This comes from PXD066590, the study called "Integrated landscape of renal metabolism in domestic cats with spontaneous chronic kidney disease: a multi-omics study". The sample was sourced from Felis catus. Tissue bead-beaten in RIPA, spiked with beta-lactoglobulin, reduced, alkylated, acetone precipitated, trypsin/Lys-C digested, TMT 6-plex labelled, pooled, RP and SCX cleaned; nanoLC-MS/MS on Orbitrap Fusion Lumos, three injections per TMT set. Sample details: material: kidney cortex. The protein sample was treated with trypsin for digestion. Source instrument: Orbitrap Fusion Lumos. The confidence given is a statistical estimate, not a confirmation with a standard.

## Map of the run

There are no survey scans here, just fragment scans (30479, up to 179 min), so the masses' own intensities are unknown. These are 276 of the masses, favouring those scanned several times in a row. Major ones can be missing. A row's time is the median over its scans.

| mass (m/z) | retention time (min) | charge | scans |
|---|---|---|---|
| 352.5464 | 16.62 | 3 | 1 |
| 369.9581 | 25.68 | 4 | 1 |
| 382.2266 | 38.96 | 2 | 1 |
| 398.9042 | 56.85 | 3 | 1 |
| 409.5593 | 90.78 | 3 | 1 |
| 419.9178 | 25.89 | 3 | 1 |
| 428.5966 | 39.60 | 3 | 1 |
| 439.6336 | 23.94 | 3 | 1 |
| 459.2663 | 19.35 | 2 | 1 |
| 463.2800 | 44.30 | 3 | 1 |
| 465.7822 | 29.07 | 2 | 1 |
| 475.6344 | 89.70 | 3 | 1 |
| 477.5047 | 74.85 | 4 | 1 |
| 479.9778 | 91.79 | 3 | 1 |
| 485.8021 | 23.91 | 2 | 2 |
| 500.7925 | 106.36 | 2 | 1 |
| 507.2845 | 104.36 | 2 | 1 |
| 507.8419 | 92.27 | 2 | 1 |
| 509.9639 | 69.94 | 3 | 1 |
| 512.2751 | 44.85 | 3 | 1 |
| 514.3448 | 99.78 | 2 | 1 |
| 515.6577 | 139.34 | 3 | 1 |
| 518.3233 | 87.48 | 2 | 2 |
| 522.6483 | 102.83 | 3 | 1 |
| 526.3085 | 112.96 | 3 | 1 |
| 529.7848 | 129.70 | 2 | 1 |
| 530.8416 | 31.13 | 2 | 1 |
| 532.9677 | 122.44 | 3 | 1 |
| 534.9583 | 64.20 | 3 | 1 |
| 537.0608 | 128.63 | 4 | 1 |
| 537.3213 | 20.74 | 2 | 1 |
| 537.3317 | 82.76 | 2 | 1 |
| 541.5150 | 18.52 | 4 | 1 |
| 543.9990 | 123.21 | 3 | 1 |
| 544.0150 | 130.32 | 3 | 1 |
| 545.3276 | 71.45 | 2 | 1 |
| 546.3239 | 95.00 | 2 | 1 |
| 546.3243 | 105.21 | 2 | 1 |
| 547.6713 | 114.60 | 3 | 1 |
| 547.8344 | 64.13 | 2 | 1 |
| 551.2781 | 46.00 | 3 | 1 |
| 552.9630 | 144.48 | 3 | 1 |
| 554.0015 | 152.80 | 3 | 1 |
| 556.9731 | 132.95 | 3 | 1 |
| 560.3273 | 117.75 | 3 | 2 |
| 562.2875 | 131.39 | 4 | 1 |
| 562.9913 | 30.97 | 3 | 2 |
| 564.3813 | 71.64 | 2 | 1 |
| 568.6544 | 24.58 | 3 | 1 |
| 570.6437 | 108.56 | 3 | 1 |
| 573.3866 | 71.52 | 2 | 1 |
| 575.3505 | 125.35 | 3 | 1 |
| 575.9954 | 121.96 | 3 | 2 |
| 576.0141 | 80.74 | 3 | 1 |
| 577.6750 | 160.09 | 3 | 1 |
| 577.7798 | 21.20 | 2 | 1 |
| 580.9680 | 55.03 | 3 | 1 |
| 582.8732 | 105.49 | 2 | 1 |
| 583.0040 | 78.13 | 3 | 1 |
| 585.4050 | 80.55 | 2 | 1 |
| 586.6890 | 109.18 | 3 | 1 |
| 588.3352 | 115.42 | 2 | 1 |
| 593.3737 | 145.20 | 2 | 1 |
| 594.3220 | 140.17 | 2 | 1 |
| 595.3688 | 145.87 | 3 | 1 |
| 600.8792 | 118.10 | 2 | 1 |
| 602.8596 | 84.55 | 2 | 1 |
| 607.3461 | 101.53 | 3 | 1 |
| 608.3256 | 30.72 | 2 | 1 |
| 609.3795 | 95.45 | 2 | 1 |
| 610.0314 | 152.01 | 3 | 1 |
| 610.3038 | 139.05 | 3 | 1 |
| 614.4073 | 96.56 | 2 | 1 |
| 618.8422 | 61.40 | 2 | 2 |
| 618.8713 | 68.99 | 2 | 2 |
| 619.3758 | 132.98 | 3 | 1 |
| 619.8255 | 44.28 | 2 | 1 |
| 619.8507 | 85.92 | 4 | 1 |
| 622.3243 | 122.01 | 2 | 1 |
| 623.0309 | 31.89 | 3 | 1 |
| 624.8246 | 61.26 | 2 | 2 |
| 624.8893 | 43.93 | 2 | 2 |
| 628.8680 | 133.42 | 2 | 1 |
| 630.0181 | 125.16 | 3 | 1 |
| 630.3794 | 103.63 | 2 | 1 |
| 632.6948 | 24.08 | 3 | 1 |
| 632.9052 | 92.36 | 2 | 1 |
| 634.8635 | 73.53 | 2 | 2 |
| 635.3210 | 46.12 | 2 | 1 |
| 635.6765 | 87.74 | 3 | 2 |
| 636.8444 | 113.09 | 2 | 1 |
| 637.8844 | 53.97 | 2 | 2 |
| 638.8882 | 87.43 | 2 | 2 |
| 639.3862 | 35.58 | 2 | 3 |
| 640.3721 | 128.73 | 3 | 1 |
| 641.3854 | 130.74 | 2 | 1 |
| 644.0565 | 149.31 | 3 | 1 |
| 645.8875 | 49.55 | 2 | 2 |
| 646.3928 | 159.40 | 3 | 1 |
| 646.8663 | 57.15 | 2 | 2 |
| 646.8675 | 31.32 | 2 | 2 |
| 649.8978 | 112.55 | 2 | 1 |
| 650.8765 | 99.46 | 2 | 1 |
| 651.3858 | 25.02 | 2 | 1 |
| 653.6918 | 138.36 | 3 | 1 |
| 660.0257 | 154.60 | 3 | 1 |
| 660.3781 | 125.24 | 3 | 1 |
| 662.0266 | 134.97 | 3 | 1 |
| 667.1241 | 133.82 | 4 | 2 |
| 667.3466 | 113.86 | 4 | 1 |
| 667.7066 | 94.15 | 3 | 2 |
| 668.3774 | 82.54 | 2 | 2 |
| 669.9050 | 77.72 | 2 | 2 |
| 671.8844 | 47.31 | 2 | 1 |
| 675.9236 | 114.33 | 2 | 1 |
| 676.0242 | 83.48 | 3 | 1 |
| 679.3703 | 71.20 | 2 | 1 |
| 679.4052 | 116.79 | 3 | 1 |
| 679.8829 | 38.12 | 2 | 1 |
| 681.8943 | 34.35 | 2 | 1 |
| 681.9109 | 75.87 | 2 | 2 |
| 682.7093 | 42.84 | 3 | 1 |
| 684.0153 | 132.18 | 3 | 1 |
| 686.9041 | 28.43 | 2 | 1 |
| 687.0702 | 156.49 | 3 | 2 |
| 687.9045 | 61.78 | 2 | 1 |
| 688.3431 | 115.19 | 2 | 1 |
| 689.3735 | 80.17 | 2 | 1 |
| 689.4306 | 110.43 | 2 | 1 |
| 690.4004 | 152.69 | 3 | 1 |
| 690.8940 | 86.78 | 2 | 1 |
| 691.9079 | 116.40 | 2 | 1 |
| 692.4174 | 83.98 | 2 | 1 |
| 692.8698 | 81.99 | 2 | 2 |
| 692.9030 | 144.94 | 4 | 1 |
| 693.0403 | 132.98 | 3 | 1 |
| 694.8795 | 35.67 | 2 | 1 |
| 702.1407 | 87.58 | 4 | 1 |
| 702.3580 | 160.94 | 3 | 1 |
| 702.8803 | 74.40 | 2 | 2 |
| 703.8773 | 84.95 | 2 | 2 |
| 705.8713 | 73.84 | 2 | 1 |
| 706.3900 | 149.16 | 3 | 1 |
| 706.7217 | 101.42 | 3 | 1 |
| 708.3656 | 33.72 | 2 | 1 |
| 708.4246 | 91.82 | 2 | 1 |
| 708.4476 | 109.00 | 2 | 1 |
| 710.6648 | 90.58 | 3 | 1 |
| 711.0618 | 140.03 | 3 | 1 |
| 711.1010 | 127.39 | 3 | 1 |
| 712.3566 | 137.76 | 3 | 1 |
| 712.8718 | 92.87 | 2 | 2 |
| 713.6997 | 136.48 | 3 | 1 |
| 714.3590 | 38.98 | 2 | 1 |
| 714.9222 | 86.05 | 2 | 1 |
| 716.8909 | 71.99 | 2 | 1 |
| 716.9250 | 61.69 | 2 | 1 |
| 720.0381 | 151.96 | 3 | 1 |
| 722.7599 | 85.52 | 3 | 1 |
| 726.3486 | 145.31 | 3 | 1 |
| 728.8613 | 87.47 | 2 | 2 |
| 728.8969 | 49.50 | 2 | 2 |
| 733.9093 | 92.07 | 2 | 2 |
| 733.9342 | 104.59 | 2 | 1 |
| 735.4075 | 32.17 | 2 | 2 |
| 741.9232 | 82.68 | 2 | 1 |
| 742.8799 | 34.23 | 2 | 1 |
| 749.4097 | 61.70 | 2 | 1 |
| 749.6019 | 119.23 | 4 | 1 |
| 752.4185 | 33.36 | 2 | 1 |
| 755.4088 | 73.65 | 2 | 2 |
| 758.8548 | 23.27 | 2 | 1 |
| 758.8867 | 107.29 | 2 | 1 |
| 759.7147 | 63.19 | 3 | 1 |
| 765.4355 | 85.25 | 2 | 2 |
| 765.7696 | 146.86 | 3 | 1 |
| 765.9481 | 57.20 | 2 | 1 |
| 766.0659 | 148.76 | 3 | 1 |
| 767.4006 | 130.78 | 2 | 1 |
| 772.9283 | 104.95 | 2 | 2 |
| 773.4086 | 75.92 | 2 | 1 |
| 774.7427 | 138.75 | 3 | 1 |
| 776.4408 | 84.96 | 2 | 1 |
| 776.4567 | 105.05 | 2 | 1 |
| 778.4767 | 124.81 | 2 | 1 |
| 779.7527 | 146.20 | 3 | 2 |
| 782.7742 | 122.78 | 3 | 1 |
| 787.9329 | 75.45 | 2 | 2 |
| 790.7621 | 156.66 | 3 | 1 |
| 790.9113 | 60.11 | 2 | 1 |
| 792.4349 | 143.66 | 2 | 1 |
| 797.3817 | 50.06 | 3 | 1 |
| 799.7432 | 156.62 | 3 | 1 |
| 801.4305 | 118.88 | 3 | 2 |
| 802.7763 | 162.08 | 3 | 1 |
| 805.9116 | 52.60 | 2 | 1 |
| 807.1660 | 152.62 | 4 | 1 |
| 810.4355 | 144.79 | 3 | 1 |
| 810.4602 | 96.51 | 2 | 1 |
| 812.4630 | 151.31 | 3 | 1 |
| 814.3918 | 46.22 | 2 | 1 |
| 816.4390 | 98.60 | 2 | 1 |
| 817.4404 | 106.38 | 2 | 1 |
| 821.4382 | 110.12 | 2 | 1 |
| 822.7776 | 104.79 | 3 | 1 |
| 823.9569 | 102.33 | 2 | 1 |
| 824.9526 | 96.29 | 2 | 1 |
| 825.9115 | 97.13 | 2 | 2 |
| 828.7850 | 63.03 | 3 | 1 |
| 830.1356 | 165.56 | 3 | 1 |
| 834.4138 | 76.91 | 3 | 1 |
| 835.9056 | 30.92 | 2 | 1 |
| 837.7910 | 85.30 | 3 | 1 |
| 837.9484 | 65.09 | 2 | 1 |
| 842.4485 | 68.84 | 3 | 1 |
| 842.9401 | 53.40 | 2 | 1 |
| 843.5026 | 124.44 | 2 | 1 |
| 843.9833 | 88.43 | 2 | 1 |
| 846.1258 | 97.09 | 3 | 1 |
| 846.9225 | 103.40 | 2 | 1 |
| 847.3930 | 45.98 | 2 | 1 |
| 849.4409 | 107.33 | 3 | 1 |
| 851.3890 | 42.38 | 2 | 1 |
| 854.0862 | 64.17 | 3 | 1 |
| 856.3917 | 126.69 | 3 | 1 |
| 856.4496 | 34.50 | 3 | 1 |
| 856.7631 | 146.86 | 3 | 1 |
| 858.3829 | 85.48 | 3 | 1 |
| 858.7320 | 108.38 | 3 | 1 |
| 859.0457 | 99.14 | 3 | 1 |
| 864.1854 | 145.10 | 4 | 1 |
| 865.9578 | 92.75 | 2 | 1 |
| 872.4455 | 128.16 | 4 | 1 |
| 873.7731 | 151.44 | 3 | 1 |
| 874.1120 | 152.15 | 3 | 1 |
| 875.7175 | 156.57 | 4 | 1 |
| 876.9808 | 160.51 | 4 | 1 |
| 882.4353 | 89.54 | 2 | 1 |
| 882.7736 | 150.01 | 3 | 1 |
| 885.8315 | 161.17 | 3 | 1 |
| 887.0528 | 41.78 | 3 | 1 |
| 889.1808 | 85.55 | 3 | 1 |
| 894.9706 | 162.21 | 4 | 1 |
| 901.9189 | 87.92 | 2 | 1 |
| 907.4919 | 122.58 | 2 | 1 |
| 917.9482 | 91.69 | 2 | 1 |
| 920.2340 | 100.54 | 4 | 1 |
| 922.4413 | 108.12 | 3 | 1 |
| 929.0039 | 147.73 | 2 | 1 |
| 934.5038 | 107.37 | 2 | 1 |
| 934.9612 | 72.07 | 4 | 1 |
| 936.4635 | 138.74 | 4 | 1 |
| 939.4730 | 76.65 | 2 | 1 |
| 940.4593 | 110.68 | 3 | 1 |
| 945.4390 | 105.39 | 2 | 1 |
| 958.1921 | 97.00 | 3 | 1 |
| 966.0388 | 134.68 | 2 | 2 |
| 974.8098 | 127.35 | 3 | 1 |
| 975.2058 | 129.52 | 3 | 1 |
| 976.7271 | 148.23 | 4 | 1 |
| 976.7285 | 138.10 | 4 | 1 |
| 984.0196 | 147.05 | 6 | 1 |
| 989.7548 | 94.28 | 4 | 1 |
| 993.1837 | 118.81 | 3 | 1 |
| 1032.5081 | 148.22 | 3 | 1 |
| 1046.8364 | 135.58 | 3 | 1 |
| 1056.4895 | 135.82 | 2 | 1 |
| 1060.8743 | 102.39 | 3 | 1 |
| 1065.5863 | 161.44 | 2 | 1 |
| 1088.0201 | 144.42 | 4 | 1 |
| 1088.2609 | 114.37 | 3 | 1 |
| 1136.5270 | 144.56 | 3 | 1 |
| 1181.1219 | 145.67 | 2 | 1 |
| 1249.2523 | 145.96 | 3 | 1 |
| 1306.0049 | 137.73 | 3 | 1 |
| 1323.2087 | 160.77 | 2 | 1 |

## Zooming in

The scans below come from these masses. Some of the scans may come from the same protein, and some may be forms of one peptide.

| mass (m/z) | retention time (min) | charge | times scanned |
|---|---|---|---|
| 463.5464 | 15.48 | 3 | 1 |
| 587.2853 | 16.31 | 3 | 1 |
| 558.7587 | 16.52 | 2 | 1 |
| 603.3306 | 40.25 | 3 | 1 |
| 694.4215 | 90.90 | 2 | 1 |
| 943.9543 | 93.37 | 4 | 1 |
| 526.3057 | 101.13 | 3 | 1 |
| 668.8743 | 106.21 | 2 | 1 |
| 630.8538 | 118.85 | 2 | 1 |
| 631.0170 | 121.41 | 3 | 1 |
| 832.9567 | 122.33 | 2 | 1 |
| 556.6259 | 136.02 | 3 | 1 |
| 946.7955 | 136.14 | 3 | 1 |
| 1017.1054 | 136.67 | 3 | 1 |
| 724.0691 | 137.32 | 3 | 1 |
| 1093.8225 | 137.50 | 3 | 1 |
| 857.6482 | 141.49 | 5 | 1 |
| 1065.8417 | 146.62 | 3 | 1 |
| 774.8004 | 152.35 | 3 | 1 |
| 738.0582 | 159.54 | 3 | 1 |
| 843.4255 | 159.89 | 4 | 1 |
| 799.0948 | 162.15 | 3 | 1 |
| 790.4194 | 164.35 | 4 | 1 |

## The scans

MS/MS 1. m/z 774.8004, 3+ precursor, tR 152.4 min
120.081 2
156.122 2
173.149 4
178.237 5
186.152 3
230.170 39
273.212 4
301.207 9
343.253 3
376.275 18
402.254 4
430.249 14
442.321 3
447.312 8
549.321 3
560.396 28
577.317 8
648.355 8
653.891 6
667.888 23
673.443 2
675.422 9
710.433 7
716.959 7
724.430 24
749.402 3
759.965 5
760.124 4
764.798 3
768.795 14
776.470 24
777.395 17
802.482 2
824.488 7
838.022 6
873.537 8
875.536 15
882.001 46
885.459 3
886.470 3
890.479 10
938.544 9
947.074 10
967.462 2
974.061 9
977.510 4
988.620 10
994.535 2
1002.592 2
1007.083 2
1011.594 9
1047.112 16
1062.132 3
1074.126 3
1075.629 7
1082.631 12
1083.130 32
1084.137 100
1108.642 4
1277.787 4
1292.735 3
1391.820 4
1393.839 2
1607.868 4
Top candidate: [TMT6plex]-AEFAEISK[TMT6plex]LVTDLAK[TMT6plex]
Estimated probability: 99%
Source protein: Albumin (ALB, P49064)
Annotated peaks:
882.001: b12++
230.170: cleaved tag
560.396: y3
776.470: y5
724.430: b9++
667.888: b8++
376.275: y1
777.395: b5
875.536: y6
430.249: b2
768.795: p-H2O+++
947.074: y13++
988.620: y7
890.479: b6
1011.594: y14++
675.422: y4
974.061: b14++
301.207: b1
938.544: b13++
447.312: y2
648.355: b4
873.537: y12++
577.317: b3
716.959: y9++
824.488: b11++
838.022: y11++
273.212: a1
402.254: a2
977.510: b7
549.321: a3
749.402: a5
673.443: y8++
120.081: imm F
1002.592: y14-H2O++

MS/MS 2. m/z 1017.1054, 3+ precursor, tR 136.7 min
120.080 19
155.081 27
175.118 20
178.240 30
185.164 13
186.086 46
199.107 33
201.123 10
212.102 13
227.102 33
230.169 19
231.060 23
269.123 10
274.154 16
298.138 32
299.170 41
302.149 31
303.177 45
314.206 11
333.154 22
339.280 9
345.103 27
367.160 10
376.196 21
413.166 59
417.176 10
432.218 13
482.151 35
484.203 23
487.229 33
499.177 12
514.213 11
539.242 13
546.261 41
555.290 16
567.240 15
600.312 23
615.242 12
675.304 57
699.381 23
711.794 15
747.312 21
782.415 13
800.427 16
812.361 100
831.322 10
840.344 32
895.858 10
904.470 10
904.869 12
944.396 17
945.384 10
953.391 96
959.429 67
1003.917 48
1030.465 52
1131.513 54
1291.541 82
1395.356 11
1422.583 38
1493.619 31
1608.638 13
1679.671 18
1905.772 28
Top candidate: DDNPGFGQLVTPEADAMC[Carbamidomethyl]TAFHENEQR
Estimated probability: 99%
Source protein: Albumin (ALB, P49064)
Annotated peaks:
812.361: y6
953.391: y16++
1291.541: y10
959.429: y7
413.166: int PEAD
675.304: y5
1131.513: y9
1030.465: y8
1003.917: y17++
186.086: int GQ
303.177: y2
546.261: y4
299.170: int GQL
1422.583: y11
482.151: b5-NH3
227.102: int PE
487.229: int PGFGQ
199.107: int TP
840.344: y14++
298.138: int PEA
1493.619: y12
302.149: int PGF
1905.772: y16
345.103: b3
155.081: int PG
231.060: b2
484.203: int PEADA
600.312: int PGFGQL
333.154: int FGQ
747.312: y12++
175.118: y1
120.080: imm F
1679.671: y14
711.794: y11++
1608.638: y13
212.102: int NP
432.218: y3
904.869: y15++
499.177: b5
615.242: int PEADAM
314.206: int LVT
201.123: int VT
895.858: y15-H2O++
269.123: int NPG
831.322: b8

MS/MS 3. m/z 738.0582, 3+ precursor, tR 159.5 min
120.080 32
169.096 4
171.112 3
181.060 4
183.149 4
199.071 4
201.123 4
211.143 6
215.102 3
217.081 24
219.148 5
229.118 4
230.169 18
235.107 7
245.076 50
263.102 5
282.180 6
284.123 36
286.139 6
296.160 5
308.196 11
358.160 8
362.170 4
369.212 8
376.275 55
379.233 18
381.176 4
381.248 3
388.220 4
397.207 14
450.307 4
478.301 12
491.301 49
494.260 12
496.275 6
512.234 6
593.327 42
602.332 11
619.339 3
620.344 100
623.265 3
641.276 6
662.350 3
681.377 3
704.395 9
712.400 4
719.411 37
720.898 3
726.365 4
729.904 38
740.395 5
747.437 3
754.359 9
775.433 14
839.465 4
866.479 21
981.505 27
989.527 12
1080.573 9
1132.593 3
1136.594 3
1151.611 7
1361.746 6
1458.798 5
Top candidate: DELPADLPPLAVDFVEDK[TMT6plex]
Estimated probability: 99%
Source protein: Albumin (ALB, P49064)
Annotated peaks:
620.344: y3
376.275: y1
245.076: b2
491.301: y2
593.327: int PPLAVD
729.904: y11++
719.411: y4
284.123: int PAD
120.080: imm F
981.505: y6
217.081: a2
866.479: y5
379.233: int PPLA
230.169: cleaved tag
397.207: int LPAD
478.301: int PPLAV
494.260: int PADLP
308.196: int LPP
602.332: y3-H2O
1080.573: y7
754.359: b7
358.160: b3
1151.611: y8
235.107: int DF-CO
286.139: int AVD
641.276: b6
282.180: int LPA
1361.746: y10
496.275: int PLAVD
211.143: int LP
263.102: int DF
1458.798: y11
183.149: int LP-CO
169.096: int PA
726.365: a7
229.118: int DL
362.170: int VDF
201.123: int DL-CO
1132.593: b11
720.898: y11-H2O++
681.377: y10++
623.265: b6-H2O
215.102: int VD
171.112: int AV
381.248: int PLAV

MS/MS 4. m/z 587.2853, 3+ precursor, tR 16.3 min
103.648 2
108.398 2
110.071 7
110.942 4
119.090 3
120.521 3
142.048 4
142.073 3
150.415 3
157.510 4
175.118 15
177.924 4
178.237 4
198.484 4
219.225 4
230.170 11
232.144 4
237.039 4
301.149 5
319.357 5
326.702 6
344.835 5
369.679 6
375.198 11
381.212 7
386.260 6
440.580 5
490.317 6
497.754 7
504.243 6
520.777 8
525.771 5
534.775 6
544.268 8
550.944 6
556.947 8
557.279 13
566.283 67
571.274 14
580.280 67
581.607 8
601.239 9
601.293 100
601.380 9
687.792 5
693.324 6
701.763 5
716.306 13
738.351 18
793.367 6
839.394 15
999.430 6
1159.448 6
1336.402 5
Top candidate: VGSK[TMT6plex]C[Carbamidomethyl]C[Carbamidomethyl]THPEAER
Estimated probability: 99%
Source protein: Albumin (ALB, P49064)
Annotated peaks:
601.293: y5
580.280: b8++
738.351: y6
175.118: y1
839.394: y7
571.274: b8-H2O++
375.198: y3
230.170: cleaved tag
601.380: b4
581.607: p-NH3+++
381.212: b5++
110.071: imm H
504.243: y4
693.324: b10++
793.367: b12++
1159.448: y9
369.679: y6++
999.430: y8
301.149: y5++

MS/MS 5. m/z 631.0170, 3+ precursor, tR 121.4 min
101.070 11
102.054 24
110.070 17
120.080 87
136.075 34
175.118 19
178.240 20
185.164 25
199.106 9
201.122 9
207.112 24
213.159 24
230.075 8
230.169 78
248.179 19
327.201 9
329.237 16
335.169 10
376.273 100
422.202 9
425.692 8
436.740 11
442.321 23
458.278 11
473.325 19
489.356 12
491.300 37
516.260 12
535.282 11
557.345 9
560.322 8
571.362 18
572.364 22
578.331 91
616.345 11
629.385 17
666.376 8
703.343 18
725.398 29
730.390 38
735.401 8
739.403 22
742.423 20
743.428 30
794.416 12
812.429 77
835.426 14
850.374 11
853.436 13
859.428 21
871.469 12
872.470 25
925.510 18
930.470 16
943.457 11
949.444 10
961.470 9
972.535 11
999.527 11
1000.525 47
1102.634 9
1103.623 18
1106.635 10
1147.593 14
Top candidate: VLNSPPGTSLISFSDK[TMT6plex]
Estimated probability: 99%
Source protein: Alanine--glyoxylate aminotransferase (AGXT, P41689)
Annotated peaks:
376.273: y1
578.331: y3
120.080: imm F
230.169: cleaved tag
812.429: y5
491.300: y2
725.398: y4
185.164: a2
213.159: b2
739.403: y12++
925.510: y6
835.426: b9-H2O
853.436: b9
794.416: y5-H2O
201.122: int SL
327.201: b3
560.322: y3-H2O

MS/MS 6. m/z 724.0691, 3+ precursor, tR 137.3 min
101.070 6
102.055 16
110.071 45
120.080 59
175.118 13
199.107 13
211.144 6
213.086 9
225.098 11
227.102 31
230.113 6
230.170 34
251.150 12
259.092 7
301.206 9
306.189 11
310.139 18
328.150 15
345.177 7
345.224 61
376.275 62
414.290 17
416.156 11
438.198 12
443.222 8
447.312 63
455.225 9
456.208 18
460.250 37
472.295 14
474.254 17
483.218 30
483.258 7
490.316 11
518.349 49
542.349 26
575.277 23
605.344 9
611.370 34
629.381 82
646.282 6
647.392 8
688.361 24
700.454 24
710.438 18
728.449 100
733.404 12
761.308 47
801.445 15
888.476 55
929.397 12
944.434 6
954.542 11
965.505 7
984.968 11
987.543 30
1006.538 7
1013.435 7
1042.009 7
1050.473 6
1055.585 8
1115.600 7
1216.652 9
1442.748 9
Top candidate: [TMT6plex]-ELPPDTTLLDLQN[Deamidated]NK[TMT6plex]
Estimated probability: 50%
Other contenders: [TMT6plex]-HVTSC[Carbamidomethyl]TK[TMT6plex]SYEAAK[TMT6plex] with an M+1 precursor (prob. 10%); [TMT6plex]-ELPPDTTLLDLQNN[Deamidated]K[TMT6plex] (prob. 10%)
Source protein: Decorin (DCN, A0ABI7XAI6), if the peptide is right
Annotated peaks for the first candidate:
376.275: y1
230.170: cleaved tag
102.055: imm E
472.295: b2
733.404: y4
490.316: y2
605.344: y3
965.505: b7-H2O
101.070: imm Q

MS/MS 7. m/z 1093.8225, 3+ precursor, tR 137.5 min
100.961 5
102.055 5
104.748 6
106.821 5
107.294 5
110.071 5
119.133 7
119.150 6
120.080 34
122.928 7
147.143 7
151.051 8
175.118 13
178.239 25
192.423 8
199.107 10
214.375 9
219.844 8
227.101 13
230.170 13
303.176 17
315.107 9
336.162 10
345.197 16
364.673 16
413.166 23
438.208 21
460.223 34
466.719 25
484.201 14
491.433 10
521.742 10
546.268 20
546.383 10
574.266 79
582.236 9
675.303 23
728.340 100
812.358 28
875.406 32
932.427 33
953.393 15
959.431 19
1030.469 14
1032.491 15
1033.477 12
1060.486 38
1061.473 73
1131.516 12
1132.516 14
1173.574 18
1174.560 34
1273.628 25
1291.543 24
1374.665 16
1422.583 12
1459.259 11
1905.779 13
Relative to scan 2, the neutral mass is about 230.15 Da heavier. Shared peaks include scan 2's y6, y7, y8, y9, y10, y11, y16 and y16++. Moved by the same mass: that scan's b8 to 1061.473.
Top candidate: [TMT6plex]-DDNPGFGQ[Deamidated]LVTPEADAMC[Carbamidomethyl]TAFHENEQR
Estimated probability: 95%
Source protein: Albumin (ALB, P49064)
Annotated peaks:
728.340: b5
574.266: b3
1061.473: b8
1174.560: b9
120.080: imm F
460.223: b2
932.427: b7
875.406: b6
812.358: y6
1273.628: b10
1291.543: y10
413.166: int PEAD
675.303: y5
959.431: y7
303.176: y2
345.197: b1
1374.665: b11
953.393: y16++
1030.469: y8
484.201: int PEADA
1132.516: y9 isotope
230.170: cleaved tag
1905.779: y16
175.118: y1
227.101: int PE
1131.516: y9
1033.477: a8
1422.583: y11
199.107: int TP
110.071: imm H
102.055: imm E

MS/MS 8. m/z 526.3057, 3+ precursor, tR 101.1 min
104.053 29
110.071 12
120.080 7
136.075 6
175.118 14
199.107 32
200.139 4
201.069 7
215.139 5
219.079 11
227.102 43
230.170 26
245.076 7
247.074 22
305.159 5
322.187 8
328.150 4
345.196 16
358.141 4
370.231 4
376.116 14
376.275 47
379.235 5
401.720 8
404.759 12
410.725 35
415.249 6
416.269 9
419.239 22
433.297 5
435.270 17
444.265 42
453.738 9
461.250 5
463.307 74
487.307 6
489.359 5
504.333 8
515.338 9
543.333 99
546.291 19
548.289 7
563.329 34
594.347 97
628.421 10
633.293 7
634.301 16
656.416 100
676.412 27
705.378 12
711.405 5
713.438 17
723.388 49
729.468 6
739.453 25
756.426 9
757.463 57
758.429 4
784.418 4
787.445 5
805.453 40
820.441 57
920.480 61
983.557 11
Top candidate: [TMT6plex]-DVVLTPEMSK[TMT6plex]
Estimated probability: 99%
Source protein: AB hydrolase-1 domain-containing protein (EPHX2, A0ABI7ZL20)
Annotated peaks:
656.416: b4
543.333: b3
594.347: y3
463.307: y2
757.463: b5
820.441: y5
723.388: y4
376.275: y1
227.102: int PE
444.265: b2
410.725: y5++
199.107: int TP
104.053: imm M
230.170: cleaved tag
739.453: b5-H2O
345.196: b1
705.378: y4-H2O
983.557: b7
219.079: int MS
628.421: a4
515.338: a3
416.269: a2
401.720: y5-H2O++
201.069: int MS-H2O
729.468: a5
461.250: y6++
215.139: int LT
358.141: int PEM
328.150: int TPE

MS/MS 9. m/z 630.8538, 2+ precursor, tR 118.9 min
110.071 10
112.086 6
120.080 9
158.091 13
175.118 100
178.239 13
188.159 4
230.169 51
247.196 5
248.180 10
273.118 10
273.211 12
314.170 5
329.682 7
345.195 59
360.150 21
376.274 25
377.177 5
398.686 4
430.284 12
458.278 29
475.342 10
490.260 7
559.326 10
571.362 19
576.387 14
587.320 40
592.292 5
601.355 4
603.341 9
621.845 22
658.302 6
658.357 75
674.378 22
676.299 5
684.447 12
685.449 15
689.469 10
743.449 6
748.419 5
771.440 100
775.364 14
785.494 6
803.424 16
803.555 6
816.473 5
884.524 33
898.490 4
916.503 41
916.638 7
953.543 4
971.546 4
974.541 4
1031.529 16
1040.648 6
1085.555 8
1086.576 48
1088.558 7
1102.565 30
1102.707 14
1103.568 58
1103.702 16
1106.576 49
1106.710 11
Top candidate: [TMT6plex]-DLEALISDR
Estimated probability: 99%
Source protein: Phosphoglucomutase-1 (PGM1, A0ABI7YCI6)
Annotated peaks:
175.118: y1
771.440: b5
658.357: b4
345.195: b1
230.169: cleaved tag
1086.576: b8
916.503: y8
587.320: b3
884.524: b6
458.278: b2
674.378: y6
621.845: p-H2O++
360.150: y3-NH3
803.424: y7
158.091: y1-NH3
430.284: a2
273.118: y2-NH3
559.326: a3
603.341: y5
490.260: y4
112.086: imm R-NH3
743.449: a5
314.170: int LEA
377.177: y3
953.543: b7-H2O
898.490: y8-H2O

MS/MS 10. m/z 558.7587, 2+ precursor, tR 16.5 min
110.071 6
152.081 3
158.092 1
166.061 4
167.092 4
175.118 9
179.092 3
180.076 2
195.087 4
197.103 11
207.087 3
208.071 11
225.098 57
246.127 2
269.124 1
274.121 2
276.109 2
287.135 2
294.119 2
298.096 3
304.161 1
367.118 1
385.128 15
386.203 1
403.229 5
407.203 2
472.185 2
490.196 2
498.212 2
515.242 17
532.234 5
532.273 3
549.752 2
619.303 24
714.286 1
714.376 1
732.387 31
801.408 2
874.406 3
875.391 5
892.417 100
Top candidate: SHC[Carbamidomethyl]ISEVER
Estimated probability: 99%
Source protein: Albumin (ALB, P49064)
Annotated peaks:
892.417: y7
225.098: b2
732.387: y6
619.303: y5
515.242: y8++
385.128: b3
197.103: a2
175.118: y1
110.071: imm H
875.391: y7-NH3
403.229: y3
207.087: b2-H2O
874.406: y7-H2O
298.096: int HC[Carbamidomethyl]
532.273: y4
246.127: int C[Carbamidomethyl]I-CO
490.196: int C[Carbamidomethyl]ISE
549.752: p-H2O++
287.135: y2-NH3
498.212: b4
274.121: int C[Carbamidomethyl]I
386.203: y3-NH3
367.118: b3-H2O
304.161: y2
714.376: y6-H2O
714.286: b6
158.092: y1-NH3

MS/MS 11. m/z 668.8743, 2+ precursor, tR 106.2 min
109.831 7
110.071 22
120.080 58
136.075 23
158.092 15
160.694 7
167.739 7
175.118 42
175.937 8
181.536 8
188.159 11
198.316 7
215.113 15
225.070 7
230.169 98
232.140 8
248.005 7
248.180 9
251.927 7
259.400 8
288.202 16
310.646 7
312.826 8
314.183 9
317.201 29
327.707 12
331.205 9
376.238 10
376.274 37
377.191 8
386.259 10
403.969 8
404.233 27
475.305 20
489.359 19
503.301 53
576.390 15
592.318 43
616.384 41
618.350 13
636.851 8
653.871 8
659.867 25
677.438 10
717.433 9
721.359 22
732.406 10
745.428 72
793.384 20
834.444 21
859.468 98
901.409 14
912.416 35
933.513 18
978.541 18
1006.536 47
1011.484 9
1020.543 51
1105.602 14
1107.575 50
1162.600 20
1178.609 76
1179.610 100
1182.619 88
Top candidate: [TMT6plex]-SSVLENFVGR
Estimated probability: 99%
Source protein: dynamin GTPase (DNM2, A0ABI8ALH0)
Annotated peaks:
230.169: cleaved tag
859.468: b6
745.428: b5
120.080: imm F
503.301: b3
1020.543: y9
1006.536: b7
592.318: y5
175.118: y1
616.384: b4
317.201: b1
404.233: b2
659.867: p-H2O++
721.359: y6
834.444: y7
475.305: a3
978.541: a7
933.513: y8
215.113: y2-NH3
158.092: y1-NH3
1105.602: b8
376.238: a2
314.183: y3-NH3
717.433: a5
331.205: y3
232.140: y2

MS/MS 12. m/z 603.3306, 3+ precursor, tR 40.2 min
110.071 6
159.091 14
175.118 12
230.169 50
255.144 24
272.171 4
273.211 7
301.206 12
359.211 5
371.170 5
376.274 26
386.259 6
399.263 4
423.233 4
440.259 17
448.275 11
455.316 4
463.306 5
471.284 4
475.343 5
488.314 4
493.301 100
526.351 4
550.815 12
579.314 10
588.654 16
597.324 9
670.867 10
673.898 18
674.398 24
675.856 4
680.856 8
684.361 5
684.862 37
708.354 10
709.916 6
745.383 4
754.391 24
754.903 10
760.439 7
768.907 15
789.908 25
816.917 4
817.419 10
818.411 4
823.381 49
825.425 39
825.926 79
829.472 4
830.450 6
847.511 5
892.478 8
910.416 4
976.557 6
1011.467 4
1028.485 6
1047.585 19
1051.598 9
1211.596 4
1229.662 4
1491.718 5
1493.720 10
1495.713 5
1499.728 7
Top candidate: [TMT6plex]-AFMEDSTK[TMT6plex]PAPR
Estimated probability: 99%
Source protein: Olfactomedin-like domain-containing protein (OLFML1, A0ABI7ZG61)
Annotated peaks:
493.301: y7++
230.169: cleaved tag
823.381: b5
684.862: b8++
754.391: y11++
255.144: y2-NH3
440.259: y4
768.907: b10++
175.118: y1
550.815: y8++
301.206: b1
448.275: b2
708.354: b4
579.314: b3
597.324: p-H2O+++
680.856: y10++
273.211: a1
1229.662: y9
910.416: b6
399.263: y5++
675.856: b8-H2O++
423.233: y4-NH3
745.383: y11-H2O++
272.171: y2
455.316: int K[TMT6plex]P
526.351: int K[TMT6plex]PA
1011.467: b7

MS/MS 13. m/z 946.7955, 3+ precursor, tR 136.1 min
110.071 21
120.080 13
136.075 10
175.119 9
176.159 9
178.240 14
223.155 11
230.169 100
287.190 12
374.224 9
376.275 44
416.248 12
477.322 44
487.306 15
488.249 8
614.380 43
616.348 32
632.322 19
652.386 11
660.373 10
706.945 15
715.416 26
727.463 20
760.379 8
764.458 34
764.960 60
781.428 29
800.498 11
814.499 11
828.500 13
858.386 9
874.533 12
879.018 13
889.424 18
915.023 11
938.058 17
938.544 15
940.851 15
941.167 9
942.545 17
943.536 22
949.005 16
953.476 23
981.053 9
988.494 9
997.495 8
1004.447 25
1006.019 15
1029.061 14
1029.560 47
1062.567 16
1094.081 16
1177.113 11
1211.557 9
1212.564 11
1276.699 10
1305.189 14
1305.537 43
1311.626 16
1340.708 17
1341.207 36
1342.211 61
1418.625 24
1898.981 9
Top candidate: [TMT6plex]-WTDQEDGEDLVDTC[Carbamidomethyl]AFLHTK[TMT6plex]
Estimated probability: 99%
Source protein: C-type lectin domain-containing protein (LY75, A0ABI7YZR9)
Annotated peaks:
230.169: cleaved tag
376.275: y1
477.322: y2
1305.537: b9
614.380: y3
1004.447: b6
1418.625: b10
110.071: imm H
727.463: y4
632.322: b3
889.424: b5
120.080: imm F
874.533: y5
416.248: b1
760.379: b4

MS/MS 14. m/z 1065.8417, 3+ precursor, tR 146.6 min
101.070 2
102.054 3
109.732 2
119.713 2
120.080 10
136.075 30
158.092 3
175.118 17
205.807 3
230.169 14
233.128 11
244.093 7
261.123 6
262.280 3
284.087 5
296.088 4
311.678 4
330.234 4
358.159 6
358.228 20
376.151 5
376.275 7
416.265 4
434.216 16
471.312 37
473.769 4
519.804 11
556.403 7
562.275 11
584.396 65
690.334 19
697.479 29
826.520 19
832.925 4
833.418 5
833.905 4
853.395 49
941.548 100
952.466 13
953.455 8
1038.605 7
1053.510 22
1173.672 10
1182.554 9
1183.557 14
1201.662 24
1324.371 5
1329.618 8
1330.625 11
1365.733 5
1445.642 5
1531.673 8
Top candidate: [TMT6plex]-QLIIEDPYYGNESDFETVYQQC[Carbamidomethyl]VR
Estimated probability: 99%
Source protein: Low molecular weight phosphotyrosine protein phosphatase (A0ABI7VTE2)
Annotated peaks:
941.548: b6
584.396: b3
853.395: y6
471.312: b2
136.075: imm Y
697.479: b4
1201.662: b8
1053.510: y8
358.228: b1
690.334: y5
826.520: b5
175.118: y1
434.216: y3
230.169: cleaved tag
952.466: y7
233.128: int PY-CO
1330.625: y10 isotope
562.275: y4
1173.672: a8
120.080: imm F
1182.554: y9
1329.618: y10
1531.673: y12
556.403: a3
1038.605: b7
244.093: int NE
358.159: int IED
261.123: int PY
376.151: int DPY
330.234: a1
158.092: y1-NH3
102.054: imm E
101.070: imm Q

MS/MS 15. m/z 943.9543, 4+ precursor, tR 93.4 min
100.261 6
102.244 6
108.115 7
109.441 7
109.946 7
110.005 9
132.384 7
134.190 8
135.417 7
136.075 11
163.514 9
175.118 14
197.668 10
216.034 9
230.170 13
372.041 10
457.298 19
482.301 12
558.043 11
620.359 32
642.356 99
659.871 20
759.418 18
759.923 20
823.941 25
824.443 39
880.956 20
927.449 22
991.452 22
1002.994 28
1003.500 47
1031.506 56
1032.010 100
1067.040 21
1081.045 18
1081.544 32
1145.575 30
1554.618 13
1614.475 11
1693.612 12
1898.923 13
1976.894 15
Top candidate: [TMT6plex]-AGVYPEK[TMT6plex]DQAENEDGVQENTFSM[Oxidation]DPQLER with an M+2 precursor
Estimated probability: 90%
Source protein: dynamin GTPase (DNM2, A0ABI8ALH0)
Annotated peaks:
1032.010: b15++ isotope
642.356: y5
1031.506: b15++
1003.500: b14++ isotope
824.443: b11++ isotope
620.359: b4
1081.544: b16++ isotope
1002.994: b14++
823.941: b11++
927.449: y8-CH4SO
991.452: y8
759.923: b10++ isotope
880.956: b12++
659.871: b8++
457.298: b3
1081.045: b16++
759.418: b10++
175.118: y1
230.170: cleaved tag
136.075: imm Y

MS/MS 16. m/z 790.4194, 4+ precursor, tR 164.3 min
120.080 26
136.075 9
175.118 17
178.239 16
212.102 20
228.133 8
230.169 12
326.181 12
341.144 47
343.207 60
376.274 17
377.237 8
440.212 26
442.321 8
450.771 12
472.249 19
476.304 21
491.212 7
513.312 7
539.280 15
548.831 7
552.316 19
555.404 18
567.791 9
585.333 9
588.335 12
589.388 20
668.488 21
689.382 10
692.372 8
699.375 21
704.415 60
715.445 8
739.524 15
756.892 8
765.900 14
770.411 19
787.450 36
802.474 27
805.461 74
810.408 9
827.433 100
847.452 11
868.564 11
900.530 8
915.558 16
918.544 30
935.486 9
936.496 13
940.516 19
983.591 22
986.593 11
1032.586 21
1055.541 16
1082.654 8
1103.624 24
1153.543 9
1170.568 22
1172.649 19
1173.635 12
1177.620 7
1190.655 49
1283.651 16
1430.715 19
Top candidate: [TMT6plex]-FVLDTLNASPNEVVFLDDIGANLEPAR
Estimated probability: 99%
Source protein: AB hydrolase-1 domain-containing protein (EPHX2, A0ABI7ZL20)
Annotated peaks:
827.433: y8
805.461: b5
343.207: y3
704.415: b4
1190.655: b9
341.144: int PNE
787.450: b5-H2O
918.544: b6
440.212: int PNEV
120.080: imm F
1103.624: b8
1170.568: y11
699.375: y6
476.304: b2
1032.586: b7
212.102: int PN
589.388: b3
1172.649: b9-H2O
940.516: y9
770.411: y7
1430.715: y13
472.249: y4
175.118: y1
1283.651: y12
1055.541: y10
539.280: int PNEVV
230.169: cleaved tag
1173.635: b9-NH3
326.181: y3-NH3
810.408: y8-NH3
585.333: y5
1153.543: y11-NH3
377.237: b1
900.530: b6-H2O
228.133: int LN
756.892: y14-NH3++
491.212: int FLDD

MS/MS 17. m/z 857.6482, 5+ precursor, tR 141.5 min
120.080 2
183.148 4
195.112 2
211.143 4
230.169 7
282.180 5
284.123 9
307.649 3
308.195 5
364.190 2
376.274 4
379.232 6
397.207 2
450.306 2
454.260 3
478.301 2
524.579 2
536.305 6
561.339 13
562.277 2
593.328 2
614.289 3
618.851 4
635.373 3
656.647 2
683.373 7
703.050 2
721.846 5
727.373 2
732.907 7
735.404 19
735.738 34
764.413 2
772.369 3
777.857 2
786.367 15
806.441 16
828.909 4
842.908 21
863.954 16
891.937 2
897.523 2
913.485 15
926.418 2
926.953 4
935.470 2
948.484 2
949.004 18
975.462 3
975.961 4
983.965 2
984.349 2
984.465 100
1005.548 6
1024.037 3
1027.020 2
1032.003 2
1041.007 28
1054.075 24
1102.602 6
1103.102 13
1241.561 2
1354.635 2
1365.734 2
Top candidate: [TMT6plex]-SHC[Carbamidomethyl]ISEVERDELPADLPPLAVDFVEDK[TMT6plex]EVC[Carbamidomethyl]K[TMT6plex]
Estimated probability: 99%
Source protein: Albumin (ALB, P49064)
Annotated peaks:
984.465: b15++
735.738: y15+++ isotope
1041.007: b16++
1054.075: y14++
842.908: b12++
735.404: y15+++
949.004: y12++
806.441: y9++
863.954: y10++
786.367: b11++
913.485: y11++
561.339: y5++
1103.102: y15++ isotope
284.123: int PAD
230.169: cleaved tag
732.907: y8++
683.373: y7++
536.305: y2
1005.548: y13++
379.232: int PPLA
1102.602: y15++
308.195: int LPP
282.180: int LPA
721.846: b10++
926.953: b14++
183.148: int LP-CO
975.961: b15-NH3++
211.143: int LP
376.274: y1
618.851: y6++
975.462: b15-H2O++
635.373: y3
454.260: b2
614.289: b3
307.649: b3++
593.328: int PPLAVD
764.413: y4
777.857: b11-NH3++
703.050: y14+++
524.579: b11+++
656.647: b15+++
195.112: int PP
1032.003: b16-H2O++
478.301: int PPLAV
727.373: b4
397.207: int LPAD
120.080: imm F
1365.734: y7
364.190: b4++
562.277: b12+++

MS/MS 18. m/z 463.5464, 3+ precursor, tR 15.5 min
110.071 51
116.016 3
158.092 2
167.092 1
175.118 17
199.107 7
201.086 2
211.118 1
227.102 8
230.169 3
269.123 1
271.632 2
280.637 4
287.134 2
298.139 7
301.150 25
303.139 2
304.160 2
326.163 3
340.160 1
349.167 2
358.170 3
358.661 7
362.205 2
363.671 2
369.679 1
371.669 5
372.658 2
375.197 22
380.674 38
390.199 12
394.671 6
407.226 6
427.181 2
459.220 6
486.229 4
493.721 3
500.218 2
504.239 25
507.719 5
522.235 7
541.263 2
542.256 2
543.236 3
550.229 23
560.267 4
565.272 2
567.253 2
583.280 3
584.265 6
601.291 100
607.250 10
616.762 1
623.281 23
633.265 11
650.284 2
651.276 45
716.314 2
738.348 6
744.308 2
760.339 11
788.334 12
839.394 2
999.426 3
Compared with scan 4, the neutral mass is about 371.22 Da lighter. The peaks in common include scan 4's y3, y4, y5, y5++, y6, y6++, y7 and y8. Shifted by that mass, divided by the ion's charge: that scan's b8++ to 394.671 (b4++ here), b10++ to 507.719 (b6++ here).
Top candidate: [TMT6plex]-C[Carbamidomethyl]C[Carbamidomethyl]THPEAER
Estimated probability: 99%
Source protein: Albumin (ALB, P49064)
Annotated peaks:
601.291: y5
110.071: imm H
651.276: b3
504.239: y4
301.150: y5++
623.281: a3
550.229: b2
375.197: y3
175.118: y1
390.199: b1
788.334: b4
633.265: b3-H2O
760.339: a4
227.102: int PE
522.235: a2
199.107: int PE-CO
298.139: int PEA
394.671: b4++
584.265: y5-NH3
738.348: y6
507.719: b6++
486.229: y4-H2O
543.236: b7++
230.169: cleaved tag
358.170: y3-NH3
999.426: y8
583.280: y5-H2O
287.134: y2-NH3
427.181: int PEAE
362.205: a1
158.092: y1-NH3
201.086: int EA
304.160: y2
839.394: y7
500.218: y8++
369.679: y6++

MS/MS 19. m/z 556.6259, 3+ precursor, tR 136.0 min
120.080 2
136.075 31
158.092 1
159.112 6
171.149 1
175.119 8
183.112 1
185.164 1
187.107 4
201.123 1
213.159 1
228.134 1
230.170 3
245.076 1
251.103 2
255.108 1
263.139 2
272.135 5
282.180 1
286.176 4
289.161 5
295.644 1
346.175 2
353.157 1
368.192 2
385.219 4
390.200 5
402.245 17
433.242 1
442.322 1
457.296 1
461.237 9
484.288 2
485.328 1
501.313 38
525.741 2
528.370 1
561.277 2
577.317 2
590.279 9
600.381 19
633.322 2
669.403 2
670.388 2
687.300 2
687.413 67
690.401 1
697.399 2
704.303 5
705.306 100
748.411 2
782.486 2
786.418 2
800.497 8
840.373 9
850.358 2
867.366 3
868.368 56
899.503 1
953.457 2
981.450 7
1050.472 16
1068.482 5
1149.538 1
Top candidate: [TMT6plex]-C[Carbamidomethyl]AEDYLSVVLNR
Estimated probability: 99%
Source protein: Albumin (ALB, P49064)
Annotated peaks:
705.306: b4
687.413: y6
868.368: b5
501.313: y4
136.075: imm Y
600.381: y5
402.245: y3
1050.472: b7-H2O
590.279: b3
461.237: b2
840.373: a5
800.497: y7
175.119: y1
981.450: b6
159.112: int SV-CO
272.135: y2-NH3
289.161: y2
1068.482: b7
390.200: b1
187.107: int SV
385.219: y3-NH3
286.176: int SVV
230.170: cleaved tag
484.288: y4-NH3
670.388: y6-NH3
687.300: b4-H2O
782.486: y7-H2O
953.457: a6
669.403: y6-H2O
850.358: b5-H2O
183.112: int LS-H2O
185.164: int VL-CO
245.076: int ED
433.242: a2
158.092: y1-NH3
213.159: int VL
201.123: int LS
228.134: int LN
1149.538: b8-H2O

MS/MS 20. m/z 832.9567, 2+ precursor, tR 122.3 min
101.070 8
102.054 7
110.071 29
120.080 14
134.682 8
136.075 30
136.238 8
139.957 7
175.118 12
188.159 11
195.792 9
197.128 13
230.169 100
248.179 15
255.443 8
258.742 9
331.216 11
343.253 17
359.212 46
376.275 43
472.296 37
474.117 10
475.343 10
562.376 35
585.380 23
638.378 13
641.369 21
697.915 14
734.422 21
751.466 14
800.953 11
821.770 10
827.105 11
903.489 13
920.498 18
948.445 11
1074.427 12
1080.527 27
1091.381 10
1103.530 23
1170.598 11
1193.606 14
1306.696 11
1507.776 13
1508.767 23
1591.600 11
Top candidate: [TMT6plex]-ELIC[Carbamidomethyl]WGDSVK[TMT6plex]
Estimated probability: 99%
Source protein: Glycogen debranching enzyme (AGL, A0ABI7YP35)
Annotated peaks:
230.169: cleaved tag
359.212: b1
376.275: y1
472.296: b2
562.376: y3
1080.527: y7
585.380: b3
1103.530: b7
734.422: y5
920.498: y6
1193.606: y8
1306.696: y9
331.216: a1
475.343: y2
102.054: imm E

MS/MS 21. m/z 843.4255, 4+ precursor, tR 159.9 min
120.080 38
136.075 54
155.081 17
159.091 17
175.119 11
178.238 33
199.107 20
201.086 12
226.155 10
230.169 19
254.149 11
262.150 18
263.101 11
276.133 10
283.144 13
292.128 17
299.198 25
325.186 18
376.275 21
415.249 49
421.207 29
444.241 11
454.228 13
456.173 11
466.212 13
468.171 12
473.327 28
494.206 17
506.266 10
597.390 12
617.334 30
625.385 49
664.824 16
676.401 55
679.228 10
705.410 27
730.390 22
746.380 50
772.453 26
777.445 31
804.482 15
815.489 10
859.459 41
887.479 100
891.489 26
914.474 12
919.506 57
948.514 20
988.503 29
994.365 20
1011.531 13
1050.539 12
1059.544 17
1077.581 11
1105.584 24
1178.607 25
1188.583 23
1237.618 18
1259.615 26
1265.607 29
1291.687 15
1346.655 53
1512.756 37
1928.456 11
Top candidate: [TMT6plex]-ANPIFDYQLYFQEPGVAEAELEQNLSR
Estimated probability: 99%
Source protein: AB hydrolase-1 domain-containing protein (EPHX2, A0ABI7ZL20)
Annotated peaks:
887.479: b6
136.075: imm Y
746.380: y6
625.385: b4
415.249: b2
859.459: y7
120.080: imm F
1512.756: y14
617.334: y5
988.503: y8
1259.615: y11
772.453: b5
1178.607: b8
1188.583: y10
230.169: cleaved tag
262.150: y2
325.186: int NPI
1059.544: y9
292.128: int YQ
155.081: int PG
1291.687: b9
454.228: int PGVAE
201.086: int AE
597.390: a4
1050.539: b7
263.101: int FD
175.119: y1
254.149: int PGV
276.133: int FQ

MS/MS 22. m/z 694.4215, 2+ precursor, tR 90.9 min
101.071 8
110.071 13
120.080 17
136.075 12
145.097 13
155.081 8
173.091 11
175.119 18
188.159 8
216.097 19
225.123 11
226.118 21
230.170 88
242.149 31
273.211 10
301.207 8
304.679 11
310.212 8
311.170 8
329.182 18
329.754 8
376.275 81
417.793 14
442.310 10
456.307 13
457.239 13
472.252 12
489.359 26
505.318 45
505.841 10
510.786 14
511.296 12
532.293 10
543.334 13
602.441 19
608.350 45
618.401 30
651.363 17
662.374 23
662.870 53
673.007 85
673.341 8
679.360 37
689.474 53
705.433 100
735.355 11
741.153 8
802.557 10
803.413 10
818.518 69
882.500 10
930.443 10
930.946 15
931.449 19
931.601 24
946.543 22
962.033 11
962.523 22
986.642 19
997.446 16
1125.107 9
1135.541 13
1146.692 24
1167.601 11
Top candidate: LQSQLLSLEK[TMT6plex]
Estimated probability: 70%
Other contenders: LQSQLLSIEK[TMT6plex] (prob. 30%)
Source protein: dynamin GTPase (DNM2, A0ABI8ALH0)
Annotated peaks for the first candidate:
705.433: y4
230.170: cleaved tag
376.275: y1
818.518: y5
505.318: y2
242.149: b2
618.401: y3
1146.692: y8
931.601: y6
329.182: b3
457.239: b4
225.123: b2-NH3
311.170: b3-H2O
101.071: imm Q

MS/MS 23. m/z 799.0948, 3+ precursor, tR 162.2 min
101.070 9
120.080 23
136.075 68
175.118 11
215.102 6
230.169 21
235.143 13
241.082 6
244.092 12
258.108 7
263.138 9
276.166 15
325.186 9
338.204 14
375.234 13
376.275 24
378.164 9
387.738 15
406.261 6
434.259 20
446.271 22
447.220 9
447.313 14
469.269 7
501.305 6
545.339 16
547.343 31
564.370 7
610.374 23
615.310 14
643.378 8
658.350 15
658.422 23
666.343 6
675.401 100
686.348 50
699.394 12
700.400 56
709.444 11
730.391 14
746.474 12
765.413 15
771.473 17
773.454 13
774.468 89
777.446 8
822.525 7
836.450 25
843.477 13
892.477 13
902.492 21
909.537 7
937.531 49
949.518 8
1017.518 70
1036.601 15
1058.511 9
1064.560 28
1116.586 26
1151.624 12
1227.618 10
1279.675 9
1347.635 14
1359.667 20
Top candidate: [TMT6plex]-GFIQVYVDQVDEDIVAVTR
Estimated probability: 99%
Source protein: Glycogen debranching enzyme (AGL, A0ABI7YP35)
Annotated peaks:
675.401: b4
774.468: b5
1017.518: y9
136.075: imm Y
937.531: b6
547.343: b3
1116.586: y10
658.422: y6
120.080: imm F
446.271: y4
902.492: y8
230.169: cleaved tag
1359.667: y12
434.259: b2
545.339: y5
276.166: y2
1036.601: b7
773.454: y7
375.234: y3
235.143: int VY-CO
746.474: a5
1151.624: b8
244.092: int DQ
175.118: y1
1227.618: y11-NH3
101.070: imm Q
263.138: int VY
1279.675: b9
378.164: int YVD
909.537: a6
215.102: int VD
406.261: a2

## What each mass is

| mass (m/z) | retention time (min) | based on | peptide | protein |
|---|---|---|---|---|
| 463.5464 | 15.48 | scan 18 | [TMT6plex]-C[Carbamidomethyl]C[Carbamidomethyl]THPEAER | ALB |
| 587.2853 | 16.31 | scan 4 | VGSK[TMT6plex]C[Carbamidomethyl]C[Carbamidomethyl]THPEAER | ALB |
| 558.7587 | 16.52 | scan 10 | SHC[Carbamidomethyl]ISEVER | ALB |
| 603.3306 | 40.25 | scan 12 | [TMT6plex]-AFMEDSTK[TMT6plex]PAPR | OLFML1 |
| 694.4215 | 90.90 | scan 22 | LQSQLLSLEK[TMT6plex] (I or L uncertain) | DNM2 |
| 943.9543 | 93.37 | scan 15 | [TMT6plex]-AGVYPEK[TMT6plex]DQAENEDGVQENTFSM[Oxidation]DPQLER with an M+2 precursor | DNM2 |
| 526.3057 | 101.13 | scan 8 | [TMT6plex]-DVVLTPEMSK[TMT6plex] | EPHX2 |
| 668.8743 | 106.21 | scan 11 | [TMT6plex]-SSVLENFVGR | DNM2 |
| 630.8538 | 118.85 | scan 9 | [TMT6plex]-DLEALISDR | PGM1 |
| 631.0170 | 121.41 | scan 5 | VLNSPPGTSLISFSDK[TMT6plex] | AGXT |
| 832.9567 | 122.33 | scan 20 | [TMT6plex]-ELIC[Carbamidomethyl]WGDSVK[TMT6plex] | AGL |
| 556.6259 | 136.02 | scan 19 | [TMT6plex]-C[Carbamidomethyl]AEDYLSVVLNR | ALB |
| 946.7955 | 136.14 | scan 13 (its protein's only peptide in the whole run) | [TMT6plex]-WTDQEDGEDLVDTC[Carbamidomethyl]AFLHTK[TMT6plex] | LY75 (rests on one peptide) |
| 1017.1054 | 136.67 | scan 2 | DDNPGFGQLVTPEADAMC[Carbamidomethyl]TAFHENEQR | ALB |
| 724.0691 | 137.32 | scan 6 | [TMT6plex]-ELPPDTTLLDLQN[Deamidated]NK[TMT6plex] (only a guess) | DCN, if the peptide is right |
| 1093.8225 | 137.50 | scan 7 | [TMT6plex]-DDNPGFGQ[Deamidated]LVTPEADAMC[Carbamidomethyl]TAFHENEQR | ALB |
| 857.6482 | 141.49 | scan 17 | [TMT6plex]-SHC[Carbamidomethyl]ISEVERDELPADLPPLAVDFVEDK[TMT6plex]EVC[Carbamidomethyl]K[TMT6plex] | ALB |
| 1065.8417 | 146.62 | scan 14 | [TMT6plex]-QLIIEDPYYGNESDFETVYQQC[Carbamidomethyl]VR | Low molecular weight phosphotyrosine protein phosphatase (A0ABI7VTE2) |
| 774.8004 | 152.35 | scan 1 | [TMT6plex]-AEFAEISK[TMT6plex]LVTDLAK[TMT6plex] | ALB |
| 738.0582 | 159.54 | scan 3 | DELPADLPPLAVDFVEDK[TMT6plex] | ALB |
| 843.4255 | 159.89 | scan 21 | [TMT6plex]-ANPIFDYQLYFQEPGVAEAELEQNLSR | EPHX2 |
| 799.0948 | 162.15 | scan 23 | [TMT6plex]-GFIQVYVDQVDEDIVAVTR | AGL |
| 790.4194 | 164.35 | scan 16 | [TMT6plex]-FVLDTLNASPNEVVFLDDIGANLEPAR | EPHX2 |

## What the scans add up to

- Scans 1, 2, 3, 4, 7, 10, 17, 18 and 19: 8 peptides of Albumin (ALB, P49064). These scans cover residues 131-157, 250-264, 311-341, 457-469 and 472-483 of its 608 residues.
- Scans 8, 16 and 21: 3 peptides of AB hydrolase-1 domain-containing protein (EPHX2, A0ABI7ZL20). These scans cover residues 167-193, 376-402 and 495-504 of its 554 residues.
- Scans 11, 15 and 22: 3 peptides of dynamin GTPase (DNM2, A0ABI8ALH0). These scans cover residues 45-54, 300-309 and 623-651 of its 867 residues.
- Scans 20 and 23: 2 peptides of Glycogen debranching enzyme (AGL, A0ABI7YP35). These scans cover residues 484-493 and 717-735 of its 1533 residues.